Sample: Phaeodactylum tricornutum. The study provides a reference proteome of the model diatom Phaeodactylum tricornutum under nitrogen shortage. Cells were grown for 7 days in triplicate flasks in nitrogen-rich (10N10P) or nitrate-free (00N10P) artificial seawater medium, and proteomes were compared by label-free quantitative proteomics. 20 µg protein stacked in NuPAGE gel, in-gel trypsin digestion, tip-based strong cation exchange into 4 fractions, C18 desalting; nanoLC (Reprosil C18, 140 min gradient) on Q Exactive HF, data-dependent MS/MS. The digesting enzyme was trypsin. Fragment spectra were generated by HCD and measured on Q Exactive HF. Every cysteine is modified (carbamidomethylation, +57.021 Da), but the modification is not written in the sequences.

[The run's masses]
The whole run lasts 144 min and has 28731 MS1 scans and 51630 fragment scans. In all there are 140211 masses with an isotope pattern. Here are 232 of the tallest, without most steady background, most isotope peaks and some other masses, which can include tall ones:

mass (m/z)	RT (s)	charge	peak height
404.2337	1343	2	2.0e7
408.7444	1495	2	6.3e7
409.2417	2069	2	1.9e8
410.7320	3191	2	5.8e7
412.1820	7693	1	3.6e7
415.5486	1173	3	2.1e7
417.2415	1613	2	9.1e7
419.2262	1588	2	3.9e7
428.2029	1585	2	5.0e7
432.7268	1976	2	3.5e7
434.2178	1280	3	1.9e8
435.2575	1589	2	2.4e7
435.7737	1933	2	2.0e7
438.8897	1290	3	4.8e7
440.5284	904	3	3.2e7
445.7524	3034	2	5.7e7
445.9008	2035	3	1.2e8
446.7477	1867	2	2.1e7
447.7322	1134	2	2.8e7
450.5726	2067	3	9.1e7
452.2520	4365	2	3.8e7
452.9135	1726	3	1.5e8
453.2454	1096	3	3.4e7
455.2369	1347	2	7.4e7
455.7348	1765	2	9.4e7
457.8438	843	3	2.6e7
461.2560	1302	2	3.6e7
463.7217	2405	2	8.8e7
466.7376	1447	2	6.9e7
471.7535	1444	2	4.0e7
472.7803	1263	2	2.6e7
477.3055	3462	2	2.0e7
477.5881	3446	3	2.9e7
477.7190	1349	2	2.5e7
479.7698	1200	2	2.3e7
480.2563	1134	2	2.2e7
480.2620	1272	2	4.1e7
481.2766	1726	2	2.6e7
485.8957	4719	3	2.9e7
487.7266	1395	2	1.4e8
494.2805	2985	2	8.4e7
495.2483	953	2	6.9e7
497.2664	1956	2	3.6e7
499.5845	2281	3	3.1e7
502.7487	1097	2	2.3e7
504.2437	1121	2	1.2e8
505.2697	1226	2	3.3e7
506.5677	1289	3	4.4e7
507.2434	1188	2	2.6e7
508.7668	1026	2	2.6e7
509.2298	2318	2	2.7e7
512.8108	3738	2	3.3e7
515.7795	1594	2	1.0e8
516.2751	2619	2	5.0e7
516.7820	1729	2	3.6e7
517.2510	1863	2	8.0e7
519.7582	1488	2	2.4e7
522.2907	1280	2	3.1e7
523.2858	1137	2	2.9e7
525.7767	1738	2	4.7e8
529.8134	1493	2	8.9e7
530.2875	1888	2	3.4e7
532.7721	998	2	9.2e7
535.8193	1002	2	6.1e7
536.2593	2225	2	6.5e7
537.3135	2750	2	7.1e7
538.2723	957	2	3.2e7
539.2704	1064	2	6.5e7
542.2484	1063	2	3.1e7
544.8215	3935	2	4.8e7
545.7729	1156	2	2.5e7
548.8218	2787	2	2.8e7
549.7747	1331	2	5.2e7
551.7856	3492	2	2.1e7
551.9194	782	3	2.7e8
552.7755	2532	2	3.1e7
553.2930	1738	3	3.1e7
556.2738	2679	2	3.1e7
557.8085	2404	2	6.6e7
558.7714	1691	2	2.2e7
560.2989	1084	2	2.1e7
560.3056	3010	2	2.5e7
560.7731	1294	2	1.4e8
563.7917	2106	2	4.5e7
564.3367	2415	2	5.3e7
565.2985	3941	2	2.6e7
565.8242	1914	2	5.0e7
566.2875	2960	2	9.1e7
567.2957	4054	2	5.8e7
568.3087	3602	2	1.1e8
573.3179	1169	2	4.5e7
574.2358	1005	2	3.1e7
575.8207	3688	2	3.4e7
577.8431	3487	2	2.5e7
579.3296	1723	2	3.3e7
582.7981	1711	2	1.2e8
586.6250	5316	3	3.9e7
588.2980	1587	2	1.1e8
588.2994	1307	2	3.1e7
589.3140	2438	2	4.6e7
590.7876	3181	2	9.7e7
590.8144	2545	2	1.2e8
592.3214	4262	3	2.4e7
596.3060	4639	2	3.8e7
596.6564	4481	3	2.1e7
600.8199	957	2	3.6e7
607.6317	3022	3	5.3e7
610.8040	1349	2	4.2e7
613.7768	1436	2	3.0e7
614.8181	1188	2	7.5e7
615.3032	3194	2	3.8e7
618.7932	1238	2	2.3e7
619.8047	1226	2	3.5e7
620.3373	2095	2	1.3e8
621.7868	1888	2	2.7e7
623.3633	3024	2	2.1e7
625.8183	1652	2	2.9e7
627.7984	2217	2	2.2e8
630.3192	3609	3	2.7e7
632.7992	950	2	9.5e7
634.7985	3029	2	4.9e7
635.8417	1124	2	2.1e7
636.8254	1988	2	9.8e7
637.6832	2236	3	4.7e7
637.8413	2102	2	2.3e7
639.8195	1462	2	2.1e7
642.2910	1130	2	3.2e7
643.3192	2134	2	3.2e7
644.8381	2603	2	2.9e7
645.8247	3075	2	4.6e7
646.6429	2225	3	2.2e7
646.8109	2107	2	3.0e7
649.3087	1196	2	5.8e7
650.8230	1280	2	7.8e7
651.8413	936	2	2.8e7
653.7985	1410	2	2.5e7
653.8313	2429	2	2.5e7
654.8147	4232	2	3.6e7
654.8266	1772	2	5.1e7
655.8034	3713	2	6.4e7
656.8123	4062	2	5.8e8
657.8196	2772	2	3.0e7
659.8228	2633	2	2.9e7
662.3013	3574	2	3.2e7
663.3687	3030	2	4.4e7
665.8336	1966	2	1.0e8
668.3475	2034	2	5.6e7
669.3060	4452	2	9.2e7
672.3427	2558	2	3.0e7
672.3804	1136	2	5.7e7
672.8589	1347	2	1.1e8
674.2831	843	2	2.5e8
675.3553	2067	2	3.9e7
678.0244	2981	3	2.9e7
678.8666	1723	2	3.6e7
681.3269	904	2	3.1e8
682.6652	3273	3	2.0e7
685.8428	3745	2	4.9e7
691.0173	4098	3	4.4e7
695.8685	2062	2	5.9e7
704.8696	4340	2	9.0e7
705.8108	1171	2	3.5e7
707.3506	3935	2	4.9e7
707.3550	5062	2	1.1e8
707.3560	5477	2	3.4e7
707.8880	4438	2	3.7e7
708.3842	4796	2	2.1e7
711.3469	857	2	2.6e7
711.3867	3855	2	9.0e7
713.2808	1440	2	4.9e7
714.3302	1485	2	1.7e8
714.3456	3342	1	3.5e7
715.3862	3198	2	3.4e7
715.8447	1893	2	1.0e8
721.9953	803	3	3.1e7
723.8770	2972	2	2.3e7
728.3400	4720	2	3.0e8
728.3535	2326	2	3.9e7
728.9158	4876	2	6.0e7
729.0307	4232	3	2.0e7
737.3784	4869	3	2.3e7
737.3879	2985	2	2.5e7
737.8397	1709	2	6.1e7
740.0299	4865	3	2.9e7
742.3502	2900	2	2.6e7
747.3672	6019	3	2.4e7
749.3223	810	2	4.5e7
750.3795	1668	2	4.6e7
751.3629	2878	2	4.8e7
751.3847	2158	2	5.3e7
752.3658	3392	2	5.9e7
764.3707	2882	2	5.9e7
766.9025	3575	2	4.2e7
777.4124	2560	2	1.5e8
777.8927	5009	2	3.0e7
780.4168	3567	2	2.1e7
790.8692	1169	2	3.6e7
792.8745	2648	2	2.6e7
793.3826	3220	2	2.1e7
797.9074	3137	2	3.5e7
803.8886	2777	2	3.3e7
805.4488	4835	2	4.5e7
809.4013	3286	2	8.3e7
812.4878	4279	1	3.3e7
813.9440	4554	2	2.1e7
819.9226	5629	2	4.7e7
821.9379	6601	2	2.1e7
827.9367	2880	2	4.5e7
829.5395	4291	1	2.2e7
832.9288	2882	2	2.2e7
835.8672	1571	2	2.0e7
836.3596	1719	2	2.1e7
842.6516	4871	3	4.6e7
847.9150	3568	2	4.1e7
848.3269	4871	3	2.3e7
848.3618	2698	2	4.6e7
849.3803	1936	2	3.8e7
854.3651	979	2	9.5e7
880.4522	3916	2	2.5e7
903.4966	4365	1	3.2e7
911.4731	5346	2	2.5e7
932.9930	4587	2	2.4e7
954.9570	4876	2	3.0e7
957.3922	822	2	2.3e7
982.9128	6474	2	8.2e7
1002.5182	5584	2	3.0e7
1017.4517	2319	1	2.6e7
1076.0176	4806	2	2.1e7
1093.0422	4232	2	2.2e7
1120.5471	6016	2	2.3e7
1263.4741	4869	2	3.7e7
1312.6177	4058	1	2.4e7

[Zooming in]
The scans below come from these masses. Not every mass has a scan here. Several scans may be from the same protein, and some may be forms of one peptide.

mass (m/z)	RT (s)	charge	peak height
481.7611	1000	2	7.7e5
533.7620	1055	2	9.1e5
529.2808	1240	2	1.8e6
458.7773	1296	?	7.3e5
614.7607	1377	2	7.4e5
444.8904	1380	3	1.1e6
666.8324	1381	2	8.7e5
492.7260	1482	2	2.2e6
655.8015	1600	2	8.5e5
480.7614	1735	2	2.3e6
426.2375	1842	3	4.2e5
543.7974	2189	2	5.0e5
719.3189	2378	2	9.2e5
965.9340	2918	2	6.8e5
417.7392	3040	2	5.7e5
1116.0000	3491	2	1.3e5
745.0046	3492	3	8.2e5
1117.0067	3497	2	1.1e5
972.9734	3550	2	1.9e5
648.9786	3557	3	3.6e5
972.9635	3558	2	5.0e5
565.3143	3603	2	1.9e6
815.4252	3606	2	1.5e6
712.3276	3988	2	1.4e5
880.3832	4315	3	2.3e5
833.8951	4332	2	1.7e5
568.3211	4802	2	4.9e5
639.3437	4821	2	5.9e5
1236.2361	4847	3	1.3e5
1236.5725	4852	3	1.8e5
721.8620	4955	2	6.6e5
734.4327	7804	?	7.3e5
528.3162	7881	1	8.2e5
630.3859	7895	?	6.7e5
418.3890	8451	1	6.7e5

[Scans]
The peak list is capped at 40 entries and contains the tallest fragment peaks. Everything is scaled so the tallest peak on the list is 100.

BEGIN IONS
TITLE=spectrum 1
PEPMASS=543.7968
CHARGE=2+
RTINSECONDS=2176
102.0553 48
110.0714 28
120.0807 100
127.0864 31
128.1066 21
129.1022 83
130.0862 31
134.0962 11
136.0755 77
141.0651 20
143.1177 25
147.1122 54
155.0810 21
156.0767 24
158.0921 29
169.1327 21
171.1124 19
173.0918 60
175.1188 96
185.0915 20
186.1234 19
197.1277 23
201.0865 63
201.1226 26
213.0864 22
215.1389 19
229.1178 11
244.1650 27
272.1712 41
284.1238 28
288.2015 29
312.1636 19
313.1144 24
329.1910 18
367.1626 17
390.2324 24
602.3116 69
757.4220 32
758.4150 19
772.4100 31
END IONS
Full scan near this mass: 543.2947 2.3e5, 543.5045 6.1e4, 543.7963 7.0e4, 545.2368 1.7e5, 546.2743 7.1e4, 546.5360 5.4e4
What each peak is: {"147.1122": "y1 +K", "390.2324": "y4 +ATA", "602.3116": "y6 +PD", "772.4100": "y8 +GL", "201.0865": "b2 +AE", "129.1022": "y1-18", "130.0862": "y1-17", "201.1226": "y2-17", "173.0918": "a2", "284.1238": "PDA internal", "102.0553": "imm. E"}
Call: AELGLPDATAK selected as M+1
Probability correct: 99%
Source protein: Translocator of the inner chloroplast envelope membrane 110k (Tic110, B7GEF3)

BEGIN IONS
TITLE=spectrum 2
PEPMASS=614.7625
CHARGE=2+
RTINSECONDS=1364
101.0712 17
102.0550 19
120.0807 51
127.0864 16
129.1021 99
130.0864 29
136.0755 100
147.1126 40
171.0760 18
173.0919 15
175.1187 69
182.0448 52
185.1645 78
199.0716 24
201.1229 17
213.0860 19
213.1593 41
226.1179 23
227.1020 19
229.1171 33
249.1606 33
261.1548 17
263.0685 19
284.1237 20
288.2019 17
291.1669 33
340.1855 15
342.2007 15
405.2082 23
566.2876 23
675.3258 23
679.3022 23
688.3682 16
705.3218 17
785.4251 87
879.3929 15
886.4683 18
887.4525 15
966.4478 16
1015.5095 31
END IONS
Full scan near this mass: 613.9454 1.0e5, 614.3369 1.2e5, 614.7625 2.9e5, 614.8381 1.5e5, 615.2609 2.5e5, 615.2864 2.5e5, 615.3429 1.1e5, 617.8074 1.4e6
What each peak is: {"147.1126": "y1 +K", "291.1669": "y3 +SG", "566.2876": "y5 +FQ", "966.4478": "y9", "263.0685": "b2 +DM[Oxidation]", "129.1021": "y1-18", "130.0864": "y1-17", "199.0716": "b2-64", "101.0712": "imm. Q", "102.0550": "imm. E", "120.0807": "imm. F"}
Call: DM[Oxidation]GEDVFQSGK
Probability correct: 65%
Source protein: Translocator of the inner chloroplast envelope membrane 110k (Tic110, B7GEF3), if the peptide is right

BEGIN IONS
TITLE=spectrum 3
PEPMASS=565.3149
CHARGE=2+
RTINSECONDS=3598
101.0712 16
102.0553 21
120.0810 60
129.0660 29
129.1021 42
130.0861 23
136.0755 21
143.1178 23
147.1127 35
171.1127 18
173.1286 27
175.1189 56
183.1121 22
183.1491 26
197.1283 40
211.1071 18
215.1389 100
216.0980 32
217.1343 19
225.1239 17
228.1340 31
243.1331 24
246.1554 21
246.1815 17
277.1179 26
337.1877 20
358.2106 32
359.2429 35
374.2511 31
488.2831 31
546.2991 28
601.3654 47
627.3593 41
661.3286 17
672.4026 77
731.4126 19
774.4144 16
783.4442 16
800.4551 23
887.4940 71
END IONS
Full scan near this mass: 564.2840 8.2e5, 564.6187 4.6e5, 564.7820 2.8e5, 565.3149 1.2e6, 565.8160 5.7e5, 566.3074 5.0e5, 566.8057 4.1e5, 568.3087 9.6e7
What each peak is: {"175.1189": "y1 +R", "359.2429": "y3 +AL", "488.2831": "y4 +E", "601.3654": "y5 +L", "672.4026": "y6 +A", "800.4551": "y7 +Q", "887.4940": "y8 +S", "243.1331": "b2 +EL", "225.1239": "b2-18", "102.0553": "a1", "215.1389": "a2", "216.0980": "SQ internal", "101.0712": "imm. Q"}
Call: ELSQALEALR
Probability correct: 99%
Source protein: Translocator of the inner chloroplast envelope membrane 110k (Tic110, B7GEF3)

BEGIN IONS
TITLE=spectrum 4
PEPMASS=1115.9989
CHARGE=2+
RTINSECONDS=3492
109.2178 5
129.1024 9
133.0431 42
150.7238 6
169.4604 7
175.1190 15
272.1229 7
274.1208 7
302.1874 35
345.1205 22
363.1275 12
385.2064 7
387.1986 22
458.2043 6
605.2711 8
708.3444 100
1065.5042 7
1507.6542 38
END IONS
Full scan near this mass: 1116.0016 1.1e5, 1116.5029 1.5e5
What each peak is: {"175.1190": "y1 +R", "387.1986": "y3 +PD", "708.3444": "y6 +PSH", "1065.5042": "y9 +LED", "1507.6542": "y13", "363.1275": "b3 +TTC", "345.1205": "b3-18", "458.2043": "b4-18", "605.2711": "b5-18", "274.1208": "CL internal", "133.0431": "imm. C(cam)"}
Call: TTCLFTPTEDLEDPSHPDR
Probability correct: 90%
Source protein: Translocator of the inner chloroplast envelope membrane 110k (Tic110, B7GEF3)

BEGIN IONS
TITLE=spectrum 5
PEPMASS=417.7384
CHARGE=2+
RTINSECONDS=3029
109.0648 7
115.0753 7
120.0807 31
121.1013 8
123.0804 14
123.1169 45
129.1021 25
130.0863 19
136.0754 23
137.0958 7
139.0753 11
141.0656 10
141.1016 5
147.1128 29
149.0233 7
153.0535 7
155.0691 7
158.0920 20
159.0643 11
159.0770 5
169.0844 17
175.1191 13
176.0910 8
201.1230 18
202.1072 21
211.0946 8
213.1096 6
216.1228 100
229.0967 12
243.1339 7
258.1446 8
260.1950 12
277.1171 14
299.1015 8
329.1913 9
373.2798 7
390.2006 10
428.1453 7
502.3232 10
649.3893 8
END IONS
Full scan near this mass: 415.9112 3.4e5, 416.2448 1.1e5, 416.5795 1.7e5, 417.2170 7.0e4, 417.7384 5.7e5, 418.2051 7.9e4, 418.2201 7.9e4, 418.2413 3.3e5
What each peak is: {"147.1128": "y1 +K", "260.1950": "y2 +I", "373.2798": "y3 +L", "502.3232": "y4 +E", "649.3893": "y5 +F", "129.1021": "y1-18", "130.0863": "y1-17", "158.0920": "a2", "390.2006": "FEL internal", "120.0807": "imm. F"}
Call: NAFELIK
Probability correct: 95%
Source protein: Translocator of the inner chloroplast envelope membrane 110k (Tic110, B7GEF3)

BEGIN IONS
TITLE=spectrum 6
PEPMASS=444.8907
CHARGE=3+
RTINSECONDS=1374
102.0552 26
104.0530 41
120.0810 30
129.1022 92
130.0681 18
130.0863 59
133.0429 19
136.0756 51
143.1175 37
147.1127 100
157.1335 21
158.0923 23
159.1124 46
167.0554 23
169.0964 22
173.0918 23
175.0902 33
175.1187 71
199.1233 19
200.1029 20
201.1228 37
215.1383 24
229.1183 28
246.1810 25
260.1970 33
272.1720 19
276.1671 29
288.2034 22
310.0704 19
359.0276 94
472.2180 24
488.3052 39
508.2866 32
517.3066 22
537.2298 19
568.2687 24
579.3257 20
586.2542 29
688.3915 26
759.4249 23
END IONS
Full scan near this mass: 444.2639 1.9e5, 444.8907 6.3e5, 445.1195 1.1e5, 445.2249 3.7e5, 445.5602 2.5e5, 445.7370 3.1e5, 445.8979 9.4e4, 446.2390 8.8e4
What each peak is: {"147.1127": "y1 +K", "260.1970": "y2 +I", "488.3052": "y4 +DL", "472.2180": "b4", "586.2542": "b5 +N", "537.2298": "b9^2+", "129.1022": "y1-18", "130.0863": "y1-17", "102.0552": "imm. E", "133.0429": "imm. C(cam)"}
Call: GREENCVDLIK
Probability correct: 99%
Source protein: Translocator of the inner chloroplast envelope membrane 110k (Tic110, B7GEF3)

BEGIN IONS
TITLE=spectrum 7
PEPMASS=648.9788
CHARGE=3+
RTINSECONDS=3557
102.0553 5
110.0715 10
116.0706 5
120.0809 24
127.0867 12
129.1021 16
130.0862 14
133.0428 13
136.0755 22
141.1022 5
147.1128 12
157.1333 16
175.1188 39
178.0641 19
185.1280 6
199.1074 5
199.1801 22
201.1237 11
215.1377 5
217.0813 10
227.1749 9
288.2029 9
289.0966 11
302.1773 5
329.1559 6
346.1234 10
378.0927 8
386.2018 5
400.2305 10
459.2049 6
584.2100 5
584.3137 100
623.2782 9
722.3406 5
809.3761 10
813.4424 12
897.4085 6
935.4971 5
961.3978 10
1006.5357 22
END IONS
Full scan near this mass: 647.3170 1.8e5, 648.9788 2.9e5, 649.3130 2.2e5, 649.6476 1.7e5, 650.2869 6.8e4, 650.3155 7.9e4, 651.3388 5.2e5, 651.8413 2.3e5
What each peak is: {"175.1188": "y1 +R", "400.2305": "y3 +PQ", "584.3137": "y5 +PS", "961.3978": "y8 +M[Oxidation]DD", "227.1749": "b2 +IL", "897.4085": "y8-64", "199.1801": "a2", "346.1234": "SEE internal", "378.0927": "M[Oxidation]DD internal", "459.2049": "LSEE internal", "102.0553": "imm. E"}
Call: ILSEEIDAIM[Oxidation]DDPSPQR
Probability correct: 90%
Source protein: Translocator of the inner chloroplast envelope membrane 110k (Tic110, B7GEF3)

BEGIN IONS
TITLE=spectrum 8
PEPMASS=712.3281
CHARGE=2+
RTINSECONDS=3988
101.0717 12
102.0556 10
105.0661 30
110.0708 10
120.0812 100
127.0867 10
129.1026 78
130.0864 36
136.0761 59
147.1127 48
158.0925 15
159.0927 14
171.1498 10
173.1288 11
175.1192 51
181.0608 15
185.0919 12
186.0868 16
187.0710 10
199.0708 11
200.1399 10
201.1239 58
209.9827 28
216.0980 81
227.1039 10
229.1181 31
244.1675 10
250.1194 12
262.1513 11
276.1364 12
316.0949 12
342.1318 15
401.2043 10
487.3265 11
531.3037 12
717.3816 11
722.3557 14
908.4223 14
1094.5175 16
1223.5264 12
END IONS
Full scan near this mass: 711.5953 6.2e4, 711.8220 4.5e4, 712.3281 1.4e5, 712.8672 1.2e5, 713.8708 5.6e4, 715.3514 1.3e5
What each peak is: {"175.1192": "y1 +R", "262.1513": "y2 +S", "722.3557": "y6", "908.4223": "y7 +W", "1223.5264": "y10 +EDA", "158.0925": "y1-17", "102.0556": "imm. E", "159.0927": "imm. W"}
Call: TPEDAWSIMESR selected as M+2
Probability correct: 70%
Source protein: Translocator of the inner chloroplast envelope membrane 110k (Tic110, B7GEF3), if the peptide is right

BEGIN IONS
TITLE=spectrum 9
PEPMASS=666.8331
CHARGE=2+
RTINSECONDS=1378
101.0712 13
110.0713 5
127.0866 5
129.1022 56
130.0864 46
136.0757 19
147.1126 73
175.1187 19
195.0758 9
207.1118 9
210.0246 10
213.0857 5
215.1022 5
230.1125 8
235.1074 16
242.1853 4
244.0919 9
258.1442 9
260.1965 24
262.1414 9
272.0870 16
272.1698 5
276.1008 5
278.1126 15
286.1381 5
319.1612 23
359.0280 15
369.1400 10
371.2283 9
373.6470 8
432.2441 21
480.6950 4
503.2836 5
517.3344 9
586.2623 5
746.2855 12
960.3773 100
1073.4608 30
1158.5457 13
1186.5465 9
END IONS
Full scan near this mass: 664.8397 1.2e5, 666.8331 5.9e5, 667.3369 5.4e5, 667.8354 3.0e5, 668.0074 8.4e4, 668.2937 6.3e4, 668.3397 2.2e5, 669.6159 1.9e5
The same neutral mass as scan 6, in a different charge state and at about the same time. Recurring here: scan 6's b5, y1 and y2.
What each peak is: {"147.1126": "y1 +K", "260.1965": "y2 +I", "586.2623": "b5", "746.2855": "b6 +C", "373.6470": "b6^2+", "960.3773": "b8 +VD", "480.6950": "b8^2+", "1073.4608": "b9 +L", "1186.5465": "b10 +I", "129.1022": "y1-18", "130.0864": "y1-17", "242.1853": "y2-18", "215.1022": "VD internal", "244.0919": "EN internal"}
Call: GREENCVDLIK
Probability correct: 99%
Source protein: Translocator of the inner chloroplast envelope membrane 110k (Tic110, B7GEF3)

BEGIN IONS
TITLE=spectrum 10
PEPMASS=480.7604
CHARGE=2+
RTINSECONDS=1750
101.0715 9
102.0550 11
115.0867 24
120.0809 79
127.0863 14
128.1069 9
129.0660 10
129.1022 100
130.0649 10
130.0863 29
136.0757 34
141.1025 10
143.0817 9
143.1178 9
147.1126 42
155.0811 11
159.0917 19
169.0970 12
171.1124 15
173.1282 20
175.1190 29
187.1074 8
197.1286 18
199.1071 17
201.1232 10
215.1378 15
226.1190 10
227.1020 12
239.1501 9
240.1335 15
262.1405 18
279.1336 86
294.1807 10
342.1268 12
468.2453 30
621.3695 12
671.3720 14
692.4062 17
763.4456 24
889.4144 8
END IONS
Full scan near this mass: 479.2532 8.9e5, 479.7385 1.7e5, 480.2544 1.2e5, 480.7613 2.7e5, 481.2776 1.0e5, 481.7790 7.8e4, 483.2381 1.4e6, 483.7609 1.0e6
What each peak is: {"147.1126": "y1 +K", "671.3720": "y6", "143.0817": "b2 +AA", "129.1022": "y1-18", "130.0863": "y1-17", "115.0867": "a2", "468.2453": "PELQ internal", "101.0715": "imm. Q", "102.0550": "imm. E", "120.0809": "imm. F"}
Call: AAFGPELQK
Probability correct: 90%
Source protein: Translocator of the inner chloroplast envelope membrane 110k (Tic110, B7GEF3)

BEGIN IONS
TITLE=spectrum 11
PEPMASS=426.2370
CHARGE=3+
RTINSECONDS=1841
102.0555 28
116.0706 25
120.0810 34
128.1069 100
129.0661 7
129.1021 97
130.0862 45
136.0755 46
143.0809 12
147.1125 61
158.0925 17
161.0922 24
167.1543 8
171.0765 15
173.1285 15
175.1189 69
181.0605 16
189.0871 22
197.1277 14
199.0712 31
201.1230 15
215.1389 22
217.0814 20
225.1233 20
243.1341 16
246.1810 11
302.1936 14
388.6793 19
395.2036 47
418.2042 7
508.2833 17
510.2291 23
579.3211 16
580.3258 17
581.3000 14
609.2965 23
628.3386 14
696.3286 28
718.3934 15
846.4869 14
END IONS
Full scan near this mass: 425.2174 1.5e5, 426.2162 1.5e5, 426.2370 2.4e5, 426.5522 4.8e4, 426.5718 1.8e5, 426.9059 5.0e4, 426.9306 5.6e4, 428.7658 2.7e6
What each peak is: {"147.1125": "y1 +K", "246.1810": "y2 +V", "718.3934": "y6", "846.4869": "y7 +K", "189.0871": "b2 +TS", "129.1021": "y1-18", "130.0862": "y1-17", "579.3211": "y10-18^2+", "171.0765": "b2-18", "161.0922": "a2", "102.0555": "imm. E"}
Call: TSELKELETVK
Probability correct: 99%
Source protein: Translocator of the inner chloroplast envelope membrane 110k (Tic110, B7GEF3)

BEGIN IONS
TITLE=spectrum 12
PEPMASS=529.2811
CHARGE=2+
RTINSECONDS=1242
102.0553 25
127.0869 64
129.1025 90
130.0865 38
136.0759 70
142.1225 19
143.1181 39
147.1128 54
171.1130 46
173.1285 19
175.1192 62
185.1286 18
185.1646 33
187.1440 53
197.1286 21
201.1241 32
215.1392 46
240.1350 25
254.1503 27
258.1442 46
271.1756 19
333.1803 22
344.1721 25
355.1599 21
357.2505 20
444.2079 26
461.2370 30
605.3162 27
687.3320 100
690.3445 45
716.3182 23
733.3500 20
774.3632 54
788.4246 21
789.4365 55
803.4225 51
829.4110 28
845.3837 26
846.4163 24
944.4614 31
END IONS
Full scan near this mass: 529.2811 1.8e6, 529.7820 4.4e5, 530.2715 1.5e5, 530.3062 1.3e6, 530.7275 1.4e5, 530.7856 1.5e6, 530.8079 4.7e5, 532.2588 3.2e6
What each peak is: {"147.1128": "y1 +K", "333.1803": "y3 +GE", "461.2370": "y4 +Q", "687.3320": "y6 +PE", "344.1721": "y6^2+", "774.3632": "y7 +S", "944.4614": "y9 +GL", "171.1130": "b2 +LG", "129.1025": "y1-18", "130.0865": "y1-17", "258.1442": "y2-18", "444.2079": "y4-17", "143.1181": "a2", "355.1599": "PEQ internal", "102.0553": "imm. E"}
Call: LGLSPEQGEK
Probability correct: 99%
Source protein: Translocator of the inner chloroplast envelope membrane 110k (Tic110, B7GEF3)

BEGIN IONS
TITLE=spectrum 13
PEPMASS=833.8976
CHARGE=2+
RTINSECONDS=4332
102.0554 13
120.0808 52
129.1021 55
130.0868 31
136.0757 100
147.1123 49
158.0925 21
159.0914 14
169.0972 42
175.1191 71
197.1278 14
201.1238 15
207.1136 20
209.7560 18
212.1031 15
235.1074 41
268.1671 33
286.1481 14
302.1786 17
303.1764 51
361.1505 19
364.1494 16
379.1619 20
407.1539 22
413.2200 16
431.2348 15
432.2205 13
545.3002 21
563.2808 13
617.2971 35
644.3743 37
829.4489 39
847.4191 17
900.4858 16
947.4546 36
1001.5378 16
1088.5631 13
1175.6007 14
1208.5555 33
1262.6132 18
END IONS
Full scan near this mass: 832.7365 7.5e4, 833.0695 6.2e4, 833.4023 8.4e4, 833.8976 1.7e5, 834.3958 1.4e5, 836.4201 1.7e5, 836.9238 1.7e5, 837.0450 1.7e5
What each peak is: {"175.1191": "y1 +R", "303.1764": "y3 +GA", "431.2348": "y4 +Q", "617.2971": "y6 +GE", "947.4546": "y9 +TTQ", "1208.5555": "y12 +GGF", "158.0925": "y1-17", "286.1481": "y3-17", "102.0554": "imm. E", "120.0808": "imm. F"}
Call: [Gln->pyro-Glu]-QFTVGGFTTQGEQGAR
Probability correct: 90%
Source protein: Translocator of the inner chloroplast envelope membrane 110k (Tic110, B7GEF3)

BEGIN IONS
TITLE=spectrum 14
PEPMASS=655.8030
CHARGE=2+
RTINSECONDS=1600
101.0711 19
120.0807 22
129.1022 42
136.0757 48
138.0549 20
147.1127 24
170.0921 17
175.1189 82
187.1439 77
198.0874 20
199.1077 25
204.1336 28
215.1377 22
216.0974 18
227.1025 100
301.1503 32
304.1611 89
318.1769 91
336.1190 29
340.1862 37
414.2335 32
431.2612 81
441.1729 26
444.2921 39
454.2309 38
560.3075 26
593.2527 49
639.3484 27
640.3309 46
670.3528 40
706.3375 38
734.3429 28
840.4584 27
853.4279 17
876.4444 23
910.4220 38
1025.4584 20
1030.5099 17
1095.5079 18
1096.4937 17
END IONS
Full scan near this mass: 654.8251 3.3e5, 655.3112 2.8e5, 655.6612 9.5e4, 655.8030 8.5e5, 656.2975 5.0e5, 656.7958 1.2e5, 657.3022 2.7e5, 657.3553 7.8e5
What each peak is: {"175.1189": "y1 +R", "304.1611": "y2 +E", "593.2527": "y5 +SSD", "706.3375": "y6 +L", "910.4220": "y8 +GF", "1095.5079": "y10 +AN", "216.0974": "b2 +QS", "198.0874": "b2-18", "441.1729": "b5-17", "101.0711": "a1", "120.0807": "imm. F"}
Call: QSANGFLSSDER
Probability correct: 99%
Source protein: Translocator of the inner chloroplast envelope membrane 110k (Tic110, B7GEF3)

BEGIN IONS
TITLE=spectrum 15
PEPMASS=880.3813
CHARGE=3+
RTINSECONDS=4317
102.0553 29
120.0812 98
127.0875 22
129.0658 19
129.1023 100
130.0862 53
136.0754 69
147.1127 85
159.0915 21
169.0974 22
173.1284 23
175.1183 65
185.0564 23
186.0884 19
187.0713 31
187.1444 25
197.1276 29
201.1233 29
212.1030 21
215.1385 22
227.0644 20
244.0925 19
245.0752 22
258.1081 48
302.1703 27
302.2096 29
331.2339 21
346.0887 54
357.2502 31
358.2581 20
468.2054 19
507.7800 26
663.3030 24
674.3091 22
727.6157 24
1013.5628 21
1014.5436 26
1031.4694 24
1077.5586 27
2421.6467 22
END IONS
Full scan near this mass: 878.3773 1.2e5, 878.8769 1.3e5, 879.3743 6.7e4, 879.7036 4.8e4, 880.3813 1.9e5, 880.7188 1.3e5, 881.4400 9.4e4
What each peak is: {"147.1127": "y1 +K", "331.2339": "y3 +AL", "1077.5586": "y11", "346.0887": "b3 +DDD", "129.1023": "y1-18", "130.0862": "y1-17", "1013.5628": "y11-64", "1031.4694": "y20-18^2+", "102.0553": "imm. E"}
Call: DDDAAAGQEDEDETVGGSVM[Oxidation]DLAALK selected as M+1
Probability correct: 60%
Source protein: Translocator of the inner chloroplast envelope membrane 110k (Tic110, B7GEF3), if the peptide is right

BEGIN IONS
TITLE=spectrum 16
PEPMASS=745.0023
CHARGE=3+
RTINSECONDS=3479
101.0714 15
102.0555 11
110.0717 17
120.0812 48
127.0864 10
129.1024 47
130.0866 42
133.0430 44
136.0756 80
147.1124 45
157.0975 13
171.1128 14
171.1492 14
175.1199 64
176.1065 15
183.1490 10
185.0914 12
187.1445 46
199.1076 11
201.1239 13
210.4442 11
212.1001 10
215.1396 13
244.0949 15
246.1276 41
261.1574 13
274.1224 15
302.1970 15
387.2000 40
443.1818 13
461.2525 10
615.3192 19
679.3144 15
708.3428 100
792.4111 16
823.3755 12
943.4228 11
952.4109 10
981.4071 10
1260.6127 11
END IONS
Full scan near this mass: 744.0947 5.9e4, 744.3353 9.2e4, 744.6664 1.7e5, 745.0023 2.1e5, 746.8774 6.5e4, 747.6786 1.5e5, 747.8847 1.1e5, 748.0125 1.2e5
What each peak is: {"175.1199": "y1 +R", "387.2000": "y3 +PD", "708.3428": "y6 +PSH", "823.3755": "y7 +D", "952.4109": "y8 +E", "185.0914": "b2-18", "443.1818": "PTED internal", "102.0555": "imm. E", "110.0717": "imm. H", "120.0812": "imm. F", "133.0430": "imm. C(cam)"}
Call: TTCLFTPTEDLEDPSHPDR selected as M+2
Probability correct: 90%
Source protein: Translocator of the inner chloroplast envelope membrane 110k (Tic110, B7GEF3)

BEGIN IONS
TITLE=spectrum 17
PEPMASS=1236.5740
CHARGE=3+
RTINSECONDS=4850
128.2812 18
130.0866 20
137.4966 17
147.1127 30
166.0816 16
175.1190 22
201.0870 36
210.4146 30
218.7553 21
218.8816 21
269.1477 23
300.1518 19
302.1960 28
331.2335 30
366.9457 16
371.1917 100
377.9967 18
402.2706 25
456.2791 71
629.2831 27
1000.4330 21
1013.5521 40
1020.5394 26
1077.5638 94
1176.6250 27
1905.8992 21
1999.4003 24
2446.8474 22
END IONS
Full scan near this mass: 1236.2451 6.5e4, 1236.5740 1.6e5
What each peak is: {"147.1127": "y1 +K", "331.2335": "y3 +AL", "402.2706": "y4 +A", "1020.5394": "y10", "1077.5638": "y11 +G", "1176.6250": "y12 +V", "201.0870": "b2 +AE", "371.1917": "b4 +LG", "130.0866": "y1-17"}
Call: AELGLPDATAKDDDAAAGQEDEDETVGGSVM[Oxidation]DLAALK selected as M+3
Probability correct: 60%
Source protein: Translocator of the inner chloroplast envelope membrane 110k (Tic110, B7GEF3), if the peptide is right

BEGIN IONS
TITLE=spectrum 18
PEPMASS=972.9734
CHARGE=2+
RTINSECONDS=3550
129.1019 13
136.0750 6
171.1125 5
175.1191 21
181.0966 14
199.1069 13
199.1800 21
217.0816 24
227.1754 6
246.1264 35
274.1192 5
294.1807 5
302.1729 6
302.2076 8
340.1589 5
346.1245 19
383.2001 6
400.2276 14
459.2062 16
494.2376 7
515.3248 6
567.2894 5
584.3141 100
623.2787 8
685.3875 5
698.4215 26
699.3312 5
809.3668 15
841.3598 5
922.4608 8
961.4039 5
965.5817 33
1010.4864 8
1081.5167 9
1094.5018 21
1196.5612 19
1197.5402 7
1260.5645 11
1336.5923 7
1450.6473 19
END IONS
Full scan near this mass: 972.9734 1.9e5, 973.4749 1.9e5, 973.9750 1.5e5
Same neutral mass as scan 7, at another charge and at about the same time. The peaks in common include that scan's b2, y1, y3, y5 and y8.
What each peak is: {"175.1191": "y1 +R", "400.2276": "y3 +PQ", "584.3141": "y5 +PS", "699.3312": "y6 +D", "961.4039": "y8 +M[Oxidation]D", "1260.5645": "y11 +DAI", "227.1754": "b2 +IL", "685.3875": "b6", "383.2001": "y3-17", "567.2894": "y5-17", "1010.4864": "y9-64", "1196.5612": "y11-64", "199.1800": "a2", "346.1245": "SEE internal", "459.2062": "LSEE internal"}
Call: ILSEEIDAIM[Oxidation]DDPSPQR
Probability correct: 90%
Source protein: Translocator of the inner chloroplast envelope membrane 110k (Tic110, B7GEF3)

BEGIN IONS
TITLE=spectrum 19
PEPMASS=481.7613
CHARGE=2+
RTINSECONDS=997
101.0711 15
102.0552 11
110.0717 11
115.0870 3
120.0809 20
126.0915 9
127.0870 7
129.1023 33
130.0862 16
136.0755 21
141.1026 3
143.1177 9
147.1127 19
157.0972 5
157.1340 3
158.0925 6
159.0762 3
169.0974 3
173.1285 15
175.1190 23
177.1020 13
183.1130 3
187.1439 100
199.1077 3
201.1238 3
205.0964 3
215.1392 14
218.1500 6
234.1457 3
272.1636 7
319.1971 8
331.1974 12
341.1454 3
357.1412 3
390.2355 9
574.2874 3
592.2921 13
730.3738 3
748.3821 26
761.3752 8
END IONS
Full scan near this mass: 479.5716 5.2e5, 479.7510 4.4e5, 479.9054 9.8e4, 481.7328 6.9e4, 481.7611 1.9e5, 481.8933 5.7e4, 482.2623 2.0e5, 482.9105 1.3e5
What each peak is: {"147.1127": "y1 +K", "218.1500": "y2 +A", "319.1971": "y3 +T", "390.2355": "y4 +A", "592.2921": "y6 +SD", "748.3821": "y8 +GV", "215.1392": "b2 +TL", "272.1636": "b3 +G", "129.1023": "y1-18", "130.0862": "y1-17", "201.1238": "y2-17", "574.2874": "y6-18", "730.3738": "y8-18", "187.1439": "a2", "157.0972": "GV internal"}
Call: TLGVSDATAK
Probability correct: 99%
Source protein: Translocator of the inner chloroplast envelope membrane 110k (Tic110, B7GEF3)

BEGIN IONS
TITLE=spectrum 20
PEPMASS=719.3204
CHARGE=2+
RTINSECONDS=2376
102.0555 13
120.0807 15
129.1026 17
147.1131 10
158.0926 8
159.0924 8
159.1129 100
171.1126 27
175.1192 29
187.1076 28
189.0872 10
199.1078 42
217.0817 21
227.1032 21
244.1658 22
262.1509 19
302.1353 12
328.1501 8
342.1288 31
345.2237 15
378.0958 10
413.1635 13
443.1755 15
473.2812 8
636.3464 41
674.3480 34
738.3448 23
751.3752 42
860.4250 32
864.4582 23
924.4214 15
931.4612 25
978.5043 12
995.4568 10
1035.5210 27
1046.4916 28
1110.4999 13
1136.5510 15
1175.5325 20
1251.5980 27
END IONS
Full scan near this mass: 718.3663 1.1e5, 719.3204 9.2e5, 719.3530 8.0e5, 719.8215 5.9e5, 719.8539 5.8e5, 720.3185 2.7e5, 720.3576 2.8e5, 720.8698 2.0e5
What each peak is: {"175.1192": "y1 +R", "262.1509": "y2 +S", "738.3448": "y6", "924.4214": "y7 +W", "995.4568": "y8 +A", "1110.4999": "y9 +D", "199.1078": "b2 +TP", "328.1501": "b3 +E", "443.1755": "b4 +D", "158.0926": "y1-17", "674.3480": "y6-64", "860.4250": "y7-64", "931.4612": "y8-64", "1046.4916": "y9-64", "1175.5325": "y10-64", "171.1126": "a2", "342.1288": "PED internal", "413.1635": "PEDA internal", "102.0555": "imm. E", "159.0924": "imm. W"}
Call: TPEDAWSIM[Oxidation]ESR
Probability correct: 99%
Source protein: Translocator of the inner chloroplast envelope membrane 110k (Tic110, B7GEF3)

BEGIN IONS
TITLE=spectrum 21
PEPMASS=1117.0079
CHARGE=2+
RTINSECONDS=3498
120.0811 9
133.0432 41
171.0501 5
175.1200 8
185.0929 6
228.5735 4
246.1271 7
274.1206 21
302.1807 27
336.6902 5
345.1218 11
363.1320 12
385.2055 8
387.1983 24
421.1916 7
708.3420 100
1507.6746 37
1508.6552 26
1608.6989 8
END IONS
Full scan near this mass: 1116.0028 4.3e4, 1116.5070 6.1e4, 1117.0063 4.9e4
What each peak is: {"175.1200": "y1 +R", "387.1983": "y3 +PD", "708.3420": "y6 +PSH", "1507.6746": "y13", "1608.6989": "y14 +T", "363.1320": "b3 +TTC", "185.0929": "b2-18", "345.1218": "b3-18", "246.1271": "CL-28 internal", "274.1206": "CL internal", "421.1916": "CLF internal", "120.0811": "imm. F", "133.0432": "imm. C(cam)"}
Call: TTCLFTPTEDLEDPSHPDR selected as M+2
Probability correct: 90%
Source protein: Translocator of the inner chloroplast envelope membrane 110k (Tic110, B7GEF3)

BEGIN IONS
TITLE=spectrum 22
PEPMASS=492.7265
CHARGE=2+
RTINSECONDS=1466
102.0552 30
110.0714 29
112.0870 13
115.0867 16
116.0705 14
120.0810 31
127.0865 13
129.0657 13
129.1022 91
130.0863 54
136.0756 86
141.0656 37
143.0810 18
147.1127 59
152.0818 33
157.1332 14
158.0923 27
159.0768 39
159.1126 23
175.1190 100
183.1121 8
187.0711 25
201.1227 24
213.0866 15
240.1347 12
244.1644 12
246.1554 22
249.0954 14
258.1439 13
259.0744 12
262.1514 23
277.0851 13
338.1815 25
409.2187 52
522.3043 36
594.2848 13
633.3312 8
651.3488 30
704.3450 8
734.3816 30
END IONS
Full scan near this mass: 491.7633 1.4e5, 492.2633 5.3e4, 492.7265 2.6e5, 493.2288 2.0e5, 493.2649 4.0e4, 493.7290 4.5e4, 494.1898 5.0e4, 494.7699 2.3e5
What each peak is: {"175.1190": "y1 +R", "246.1554": "y2 +A", "409.2187": "y3 +Y", "201.1227": "b2 +IS", "158.0923": "y1-17", "183.1121": "b2-18", "102.0552": "imm. E", "112.0870": "imm. R-17", "136.0756": "imm. Y"}
Call: ISDEMYAR
Probability correct: 90%
Source protein: Translocator of the inner chloroplast envelope membrane 110k (Tic110, B7GEF3)

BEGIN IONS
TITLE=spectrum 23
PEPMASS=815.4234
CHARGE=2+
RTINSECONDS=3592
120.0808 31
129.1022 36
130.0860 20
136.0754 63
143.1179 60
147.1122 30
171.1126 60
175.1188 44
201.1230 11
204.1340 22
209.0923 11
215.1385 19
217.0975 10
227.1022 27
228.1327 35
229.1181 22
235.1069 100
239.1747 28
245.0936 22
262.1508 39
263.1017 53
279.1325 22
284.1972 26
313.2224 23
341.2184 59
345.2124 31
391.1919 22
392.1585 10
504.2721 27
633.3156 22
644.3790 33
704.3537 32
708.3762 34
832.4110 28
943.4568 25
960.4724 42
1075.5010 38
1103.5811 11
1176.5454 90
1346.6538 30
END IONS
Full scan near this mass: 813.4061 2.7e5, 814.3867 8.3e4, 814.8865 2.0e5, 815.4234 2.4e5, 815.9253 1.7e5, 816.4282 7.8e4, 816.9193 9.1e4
What each peak is: {"175.1188": "y1 +R", "262.1508": "y2 +S", "391.1919": "y3 +E", "504.2721": "y4 +I", "633.3156": "y5 +E", "704.3537": "y6 +A", "832.4110": "y7 +Q", "960.4724": "y8 +Q", "1075.5010": "y9 +D", "1176.5454": "y10 +T", "1346.6538": "y12 +GI", "171.1126": "b2 +GL", "284.1972": "b3 +L", "341.2184": "b4 +G", "943.4568": "y8-17", "143.1179": "a2", "313.2224": "a4", "215.1385": "IT internal"}
Call: GLLGITDQQAEIESR
Probability correct: 99%
Source protein: Translocator of the inner chloroplast envelope membrane 110k (Tic110, B7GEF3)

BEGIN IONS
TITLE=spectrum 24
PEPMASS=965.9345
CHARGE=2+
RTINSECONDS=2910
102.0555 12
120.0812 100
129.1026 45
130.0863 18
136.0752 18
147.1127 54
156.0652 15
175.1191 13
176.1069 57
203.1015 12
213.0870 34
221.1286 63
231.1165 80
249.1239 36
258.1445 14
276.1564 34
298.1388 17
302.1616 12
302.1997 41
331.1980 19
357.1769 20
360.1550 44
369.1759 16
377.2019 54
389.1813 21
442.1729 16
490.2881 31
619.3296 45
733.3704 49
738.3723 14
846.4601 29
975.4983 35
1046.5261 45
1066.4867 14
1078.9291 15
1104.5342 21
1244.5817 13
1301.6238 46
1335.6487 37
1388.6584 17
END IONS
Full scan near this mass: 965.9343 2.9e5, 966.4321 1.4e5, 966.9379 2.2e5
What each peak is: {"147.1127": "y1 +K", "276.1564": "y2 +E", "377.2019": "y3 +T", "490.2881": "y4 +L", "619.3296": "y5 +E", "733.3704": "y6 +N", "846.4601": "y7 +L", "975.4983": "y8 +E", "1104.5342": "y9 +E", "249.1239": "b2 +FT", "129.1026": "y1-18", "130.0863": "y1-17", "258.1445": "y2-18", "1301.6238": "y12-64", "1388.6584": "y13-64", "231.1165": "b2-18", "360.1550": "b3-18", "221.1286": "a2", "357.1769": "ELN internal", "102.0555": "imm. E", "120.0812": "imm. F"}
Call: FTETSGGM[Oxidation]EELNELTEK
Probability correct: 99%
Source protein: Translocator of the inner chloroplast envelope membrane 110k (Tic110, B7GEF3)

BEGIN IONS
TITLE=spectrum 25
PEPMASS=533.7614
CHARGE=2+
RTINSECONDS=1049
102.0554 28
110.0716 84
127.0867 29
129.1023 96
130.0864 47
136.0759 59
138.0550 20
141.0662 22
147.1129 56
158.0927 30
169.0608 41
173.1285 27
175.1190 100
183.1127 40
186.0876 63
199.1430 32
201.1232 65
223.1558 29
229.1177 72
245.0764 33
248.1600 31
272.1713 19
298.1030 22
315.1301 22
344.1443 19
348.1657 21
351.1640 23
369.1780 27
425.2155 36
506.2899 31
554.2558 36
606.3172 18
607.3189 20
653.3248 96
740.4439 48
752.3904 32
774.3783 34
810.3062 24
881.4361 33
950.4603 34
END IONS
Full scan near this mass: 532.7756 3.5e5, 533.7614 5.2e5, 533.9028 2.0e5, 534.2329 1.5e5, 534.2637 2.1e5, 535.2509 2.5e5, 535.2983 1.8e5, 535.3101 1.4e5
What each peak is: {"175.1190": "y1 +R", "425.2155": "y3 +SY", "554.2558": "y4 +E", "653.3248": "y5 +V", "752.3904": "y6 +V", "881.4361": "y7 +E", "186.0876": "b2 +AN", "315.1301": "b3 +E", "169.0608": "b2-17", "298.1030": "b3-17", "158.0927": "a2", "102.0554": "imm. E", "136.0759": "imm. Y"}
Call: ANEVVESYR
Probability correct: 99%
Source protein: Translocator of the inner chloroplast envelope membrane 110k (Tic110, B7GEF3)

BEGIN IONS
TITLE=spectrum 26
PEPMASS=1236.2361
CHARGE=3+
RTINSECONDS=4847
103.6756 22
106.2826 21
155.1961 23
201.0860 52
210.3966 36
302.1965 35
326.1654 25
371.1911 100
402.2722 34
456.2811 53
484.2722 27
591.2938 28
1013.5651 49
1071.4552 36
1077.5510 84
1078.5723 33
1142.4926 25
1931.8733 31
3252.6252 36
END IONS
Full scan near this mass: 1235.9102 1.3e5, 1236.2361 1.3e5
What each peak is: {"402.2722": "y4", "1077.5510": "y11", "201.0860": "b2 +AE", "371.1911": "b4 +LG", "484.2722": "b5 +L", "456.2811": "a5"}
Call: AELGLPDATAKDDDAAAGQEDEDETVGGSVM[Oxidation]DLAALK selected as M+2
Probability correct: 55%
Source protein: Translocator of the inner chloroplast envelope membrane 110k (Tic110, B7GEF3), if the peptide is right

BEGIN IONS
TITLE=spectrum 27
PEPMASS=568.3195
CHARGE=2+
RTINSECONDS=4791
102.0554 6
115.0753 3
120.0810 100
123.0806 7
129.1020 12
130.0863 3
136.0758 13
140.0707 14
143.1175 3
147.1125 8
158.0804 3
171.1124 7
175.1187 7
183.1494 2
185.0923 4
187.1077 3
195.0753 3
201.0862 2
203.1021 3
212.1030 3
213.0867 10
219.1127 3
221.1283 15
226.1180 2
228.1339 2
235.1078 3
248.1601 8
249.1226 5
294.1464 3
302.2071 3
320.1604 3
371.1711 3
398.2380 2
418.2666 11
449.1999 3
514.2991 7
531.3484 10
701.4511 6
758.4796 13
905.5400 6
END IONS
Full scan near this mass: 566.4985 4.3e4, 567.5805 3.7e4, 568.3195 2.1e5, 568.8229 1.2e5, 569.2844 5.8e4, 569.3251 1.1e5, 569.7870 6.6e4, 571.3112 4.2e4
What each peak is: {"147.1125": "y1 +K", "248.1601": "y2 +T", "418.2666": "y4 +GL", "531.3484": "y5 +L", "701.4511": "y7 +GI", "758.4796": "y8 +G", "905.5400": "y9 +F", "129.1020": "y1-18", "130.0863": "y1-17", "213.0867": "b2-18", "102.0554": "a1", "203.1021": "a2", "143.1175": "GI-28 internal", "171.1124": "GI internal", "221.1283": "TF-28 internal", "228.1339": "GGI internal", "249.1226": "TF internal", "120.0810": "imm. F"}
Call: ETFGGILGLTK
Probability correct: 99%
Source protein: Translocator of the inner chloroplast envelope membrane 110k (Tic110, B7GEF3)

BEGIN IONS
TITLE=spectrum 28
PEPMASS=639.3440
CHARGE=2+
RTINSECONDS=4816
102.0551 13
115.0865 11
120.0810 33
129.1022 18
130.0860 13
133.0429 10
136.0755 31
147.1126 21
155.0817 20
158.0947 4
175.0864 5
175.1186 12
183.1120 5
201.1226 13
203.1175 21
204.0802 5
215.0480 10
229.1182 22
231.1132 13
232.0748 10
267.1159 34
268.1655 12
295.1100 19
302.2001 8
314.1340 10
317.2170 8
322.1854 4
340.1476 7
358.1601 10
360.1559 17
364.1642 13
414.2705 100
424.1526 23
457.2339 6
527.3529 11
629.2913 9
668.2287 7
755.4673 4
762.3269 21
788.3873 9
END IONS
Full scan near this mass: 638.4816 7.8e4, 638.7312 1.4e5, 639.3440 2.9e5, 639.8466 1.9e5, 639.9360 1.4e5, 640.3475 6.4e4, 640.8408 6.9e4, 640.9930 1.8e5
What each peak is: {"147.1126": "y1 +K", "317.2170": "y3 +GL", "414.2705": "y4 +P", "527.3529": "y5 +I", "755.4673": "y7 +EV", "295.1100": "b2 +M[Oxidation]F", "424.1526": "b3 +E", "129.1022": "y1-18", "130.0860": "y1-17", "231.1132": "b2-64", "360.1559": "b3-64", "267.1159": "a2", "155.0817": "PG internal", "201.1226": "EV-28 internal", "229.1182": "EV internal", "268.1655": "IPG internal", "340.1476": "EVE-18 internal", "358.1601": "EVE internal", "102.0551": "imm. E", "120.0810": "imm. F"}
Call: M[Oxidation]FEVEVIPGLK
Probability correct: 99%
Source protein: Translocator of the inner chloroplast envelope membrane 110k (Tic110, B7GEF3)

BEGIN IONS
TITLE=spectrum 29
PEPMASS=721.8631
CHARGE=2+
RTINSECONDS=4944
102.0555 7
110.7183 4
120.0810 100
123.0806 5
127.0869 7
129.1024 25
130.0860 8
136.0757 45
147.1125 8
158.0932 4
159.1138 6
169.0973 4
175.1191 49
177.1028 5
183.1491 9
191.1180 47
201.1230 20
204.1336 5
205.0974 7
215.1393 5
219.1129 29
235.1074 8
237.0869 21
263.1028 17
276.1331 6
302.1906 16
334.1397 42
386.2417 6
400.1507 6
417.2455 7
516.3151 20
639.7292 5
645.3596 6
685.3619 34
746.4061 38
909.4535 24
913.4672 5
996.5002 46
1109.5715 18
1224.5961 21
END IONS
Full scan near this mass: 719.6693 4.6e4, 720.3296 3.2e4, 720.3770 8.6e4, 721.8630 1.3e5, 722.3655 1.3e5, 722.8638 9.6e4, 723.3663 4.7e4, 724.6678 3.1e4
What each peak is: {"175.1191": "y1 +R", "417.2455": "y3 +LE", "516.3151": "y4 +V", "645.3596": "y5 +E", "746.4061": "y6 +T", "996.5002": "y8 +SY", "1109.5715": "y9 +L", "219.1129": "b2 +AF", "334.1397": "b3 +D", "158.0932": "y1-17", "191.1180": "a2", "201.1230": "LS internal", "235.1074": "FD-28 internal", "263.1028": "FD internal", "102.0555": "imm. E", "120.0810": "imm. F", "136.0757": "imm. Y"}
Call: AFDLSYTEVLER
Probability correct: 99%
Source protein: Translocator of the inner chloroplast envelope membrane 110k (Tic110, B7GEF3)

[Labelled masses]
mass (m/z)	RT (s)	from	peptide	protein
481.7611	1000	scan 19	TLGVSDATAK	Tic110
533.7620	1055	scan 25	ANEVVESYR	Tic110
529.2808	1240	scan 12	LGLSPEQGEK	Tic110
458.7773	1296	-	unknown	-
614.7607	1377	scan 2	DM[Oxidation]GEDVFQSGK (uncertain)	Tic110, if the peptide is right
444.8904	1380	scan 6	GREENCVDLIK	Tic110
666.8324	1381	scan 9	GREENCVDLIK	Tic110
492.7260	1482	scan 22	ISDEMYAR	Tic110
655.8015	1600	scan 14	QSANGFLSSDER	Tic110
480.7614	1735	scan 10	AAFGPELQK	Tic110
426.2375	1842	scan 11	TSELKELETVK	Tic110
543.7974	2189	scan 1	AELGLPDATAK selected as M+1	Tic110
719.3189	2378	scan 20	TPEDAWSIM[Oxidation]ESR	Tic110
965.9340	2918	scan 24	FTETSGGM[Oxidation]EELNELTEK	Tic110
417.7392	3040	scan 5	NAFELIK	Tic110
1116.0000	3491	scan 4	TTCLFTPTEDLEDPSHPDR	Tic110
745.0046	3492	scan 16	TTCLFTPTEDLEDPSHPDR selected as M+2	Tic110
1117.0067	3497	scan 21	TTCLFTPTEDLEDPSHPDR selected as M+2	Tic110
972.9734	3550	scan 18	ILSEEIDAIM[Oxidation]DDPSPQR	Tic110
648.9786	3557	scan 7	ILSEEIDAIM[Oxidation]DDPSPQR	Tic110
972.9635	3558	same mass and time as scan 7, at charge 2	ILSEEIDAIM[Oxidation]DDPSPQR	Tic110
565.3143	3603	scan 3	ELSQALEALR	Tic110
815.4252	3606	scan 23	GLLGITDQQAEIESR	Tic110
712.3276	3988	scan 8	TPEDAWSIMESR selected as M+2 (uncertain)	Tic110, if the peptide is right
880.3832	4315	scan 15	DDDAAAGQEDEDETVGGSVM[Oxidation]DLAALK selected as M+1 (uncertain)	Tic110, if the peptide is right
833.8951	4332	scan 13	[Gln->pyro-Glu]-QFTVGGFTTQGEQGAR	Tic110
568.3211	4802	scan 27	ETFGGILGLTK	Tic110
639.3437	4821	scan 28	M[Oxidation]FEVEVIPGLK	Tic110
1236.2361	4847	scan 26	AELGLPDATAKDDDAAAGQEDEDETVGGSVM[Oxidation]DLAALK selected as M+2 (uncertain)	Tic110, if the peptide is right
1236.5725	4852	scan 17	AELGLPDATAKDDDAAAGQEDEDETVGGSVM[Oxidation]DLAALK selected as M+3 (uncertain)	Tic110, if the peptide is right
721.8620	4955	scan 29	AFDLSYTEVLER	Tic110
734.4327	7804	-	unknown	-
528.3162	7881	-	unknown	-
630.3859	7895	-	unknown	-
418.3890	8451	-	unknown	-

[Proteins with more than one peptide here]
- Scans 1, 3, 4, 5, 6, 7, 9, 10, 11, 12, 13, 14, 16, 18, 19, 20, 21, 22, 23, 24, 25, 27, 28 and 29: 20 peptides of Translocator of the inner chloroplast envelope membrane 110k (Tic110, B7GEF3). These scans cover residues 77-93, 224-234, 258-276, 310-321, 357-366, 379-389, 468-479, 561-572, 592-599, 605-628, 653-661, 694-703, 896-911, 917-927, 971-980, 989-1005, 1034-1044, 1084-1090 and 1096-1106 of its 1162 residues. Scans 2, 8, 15, 17 and 26 may belong here too.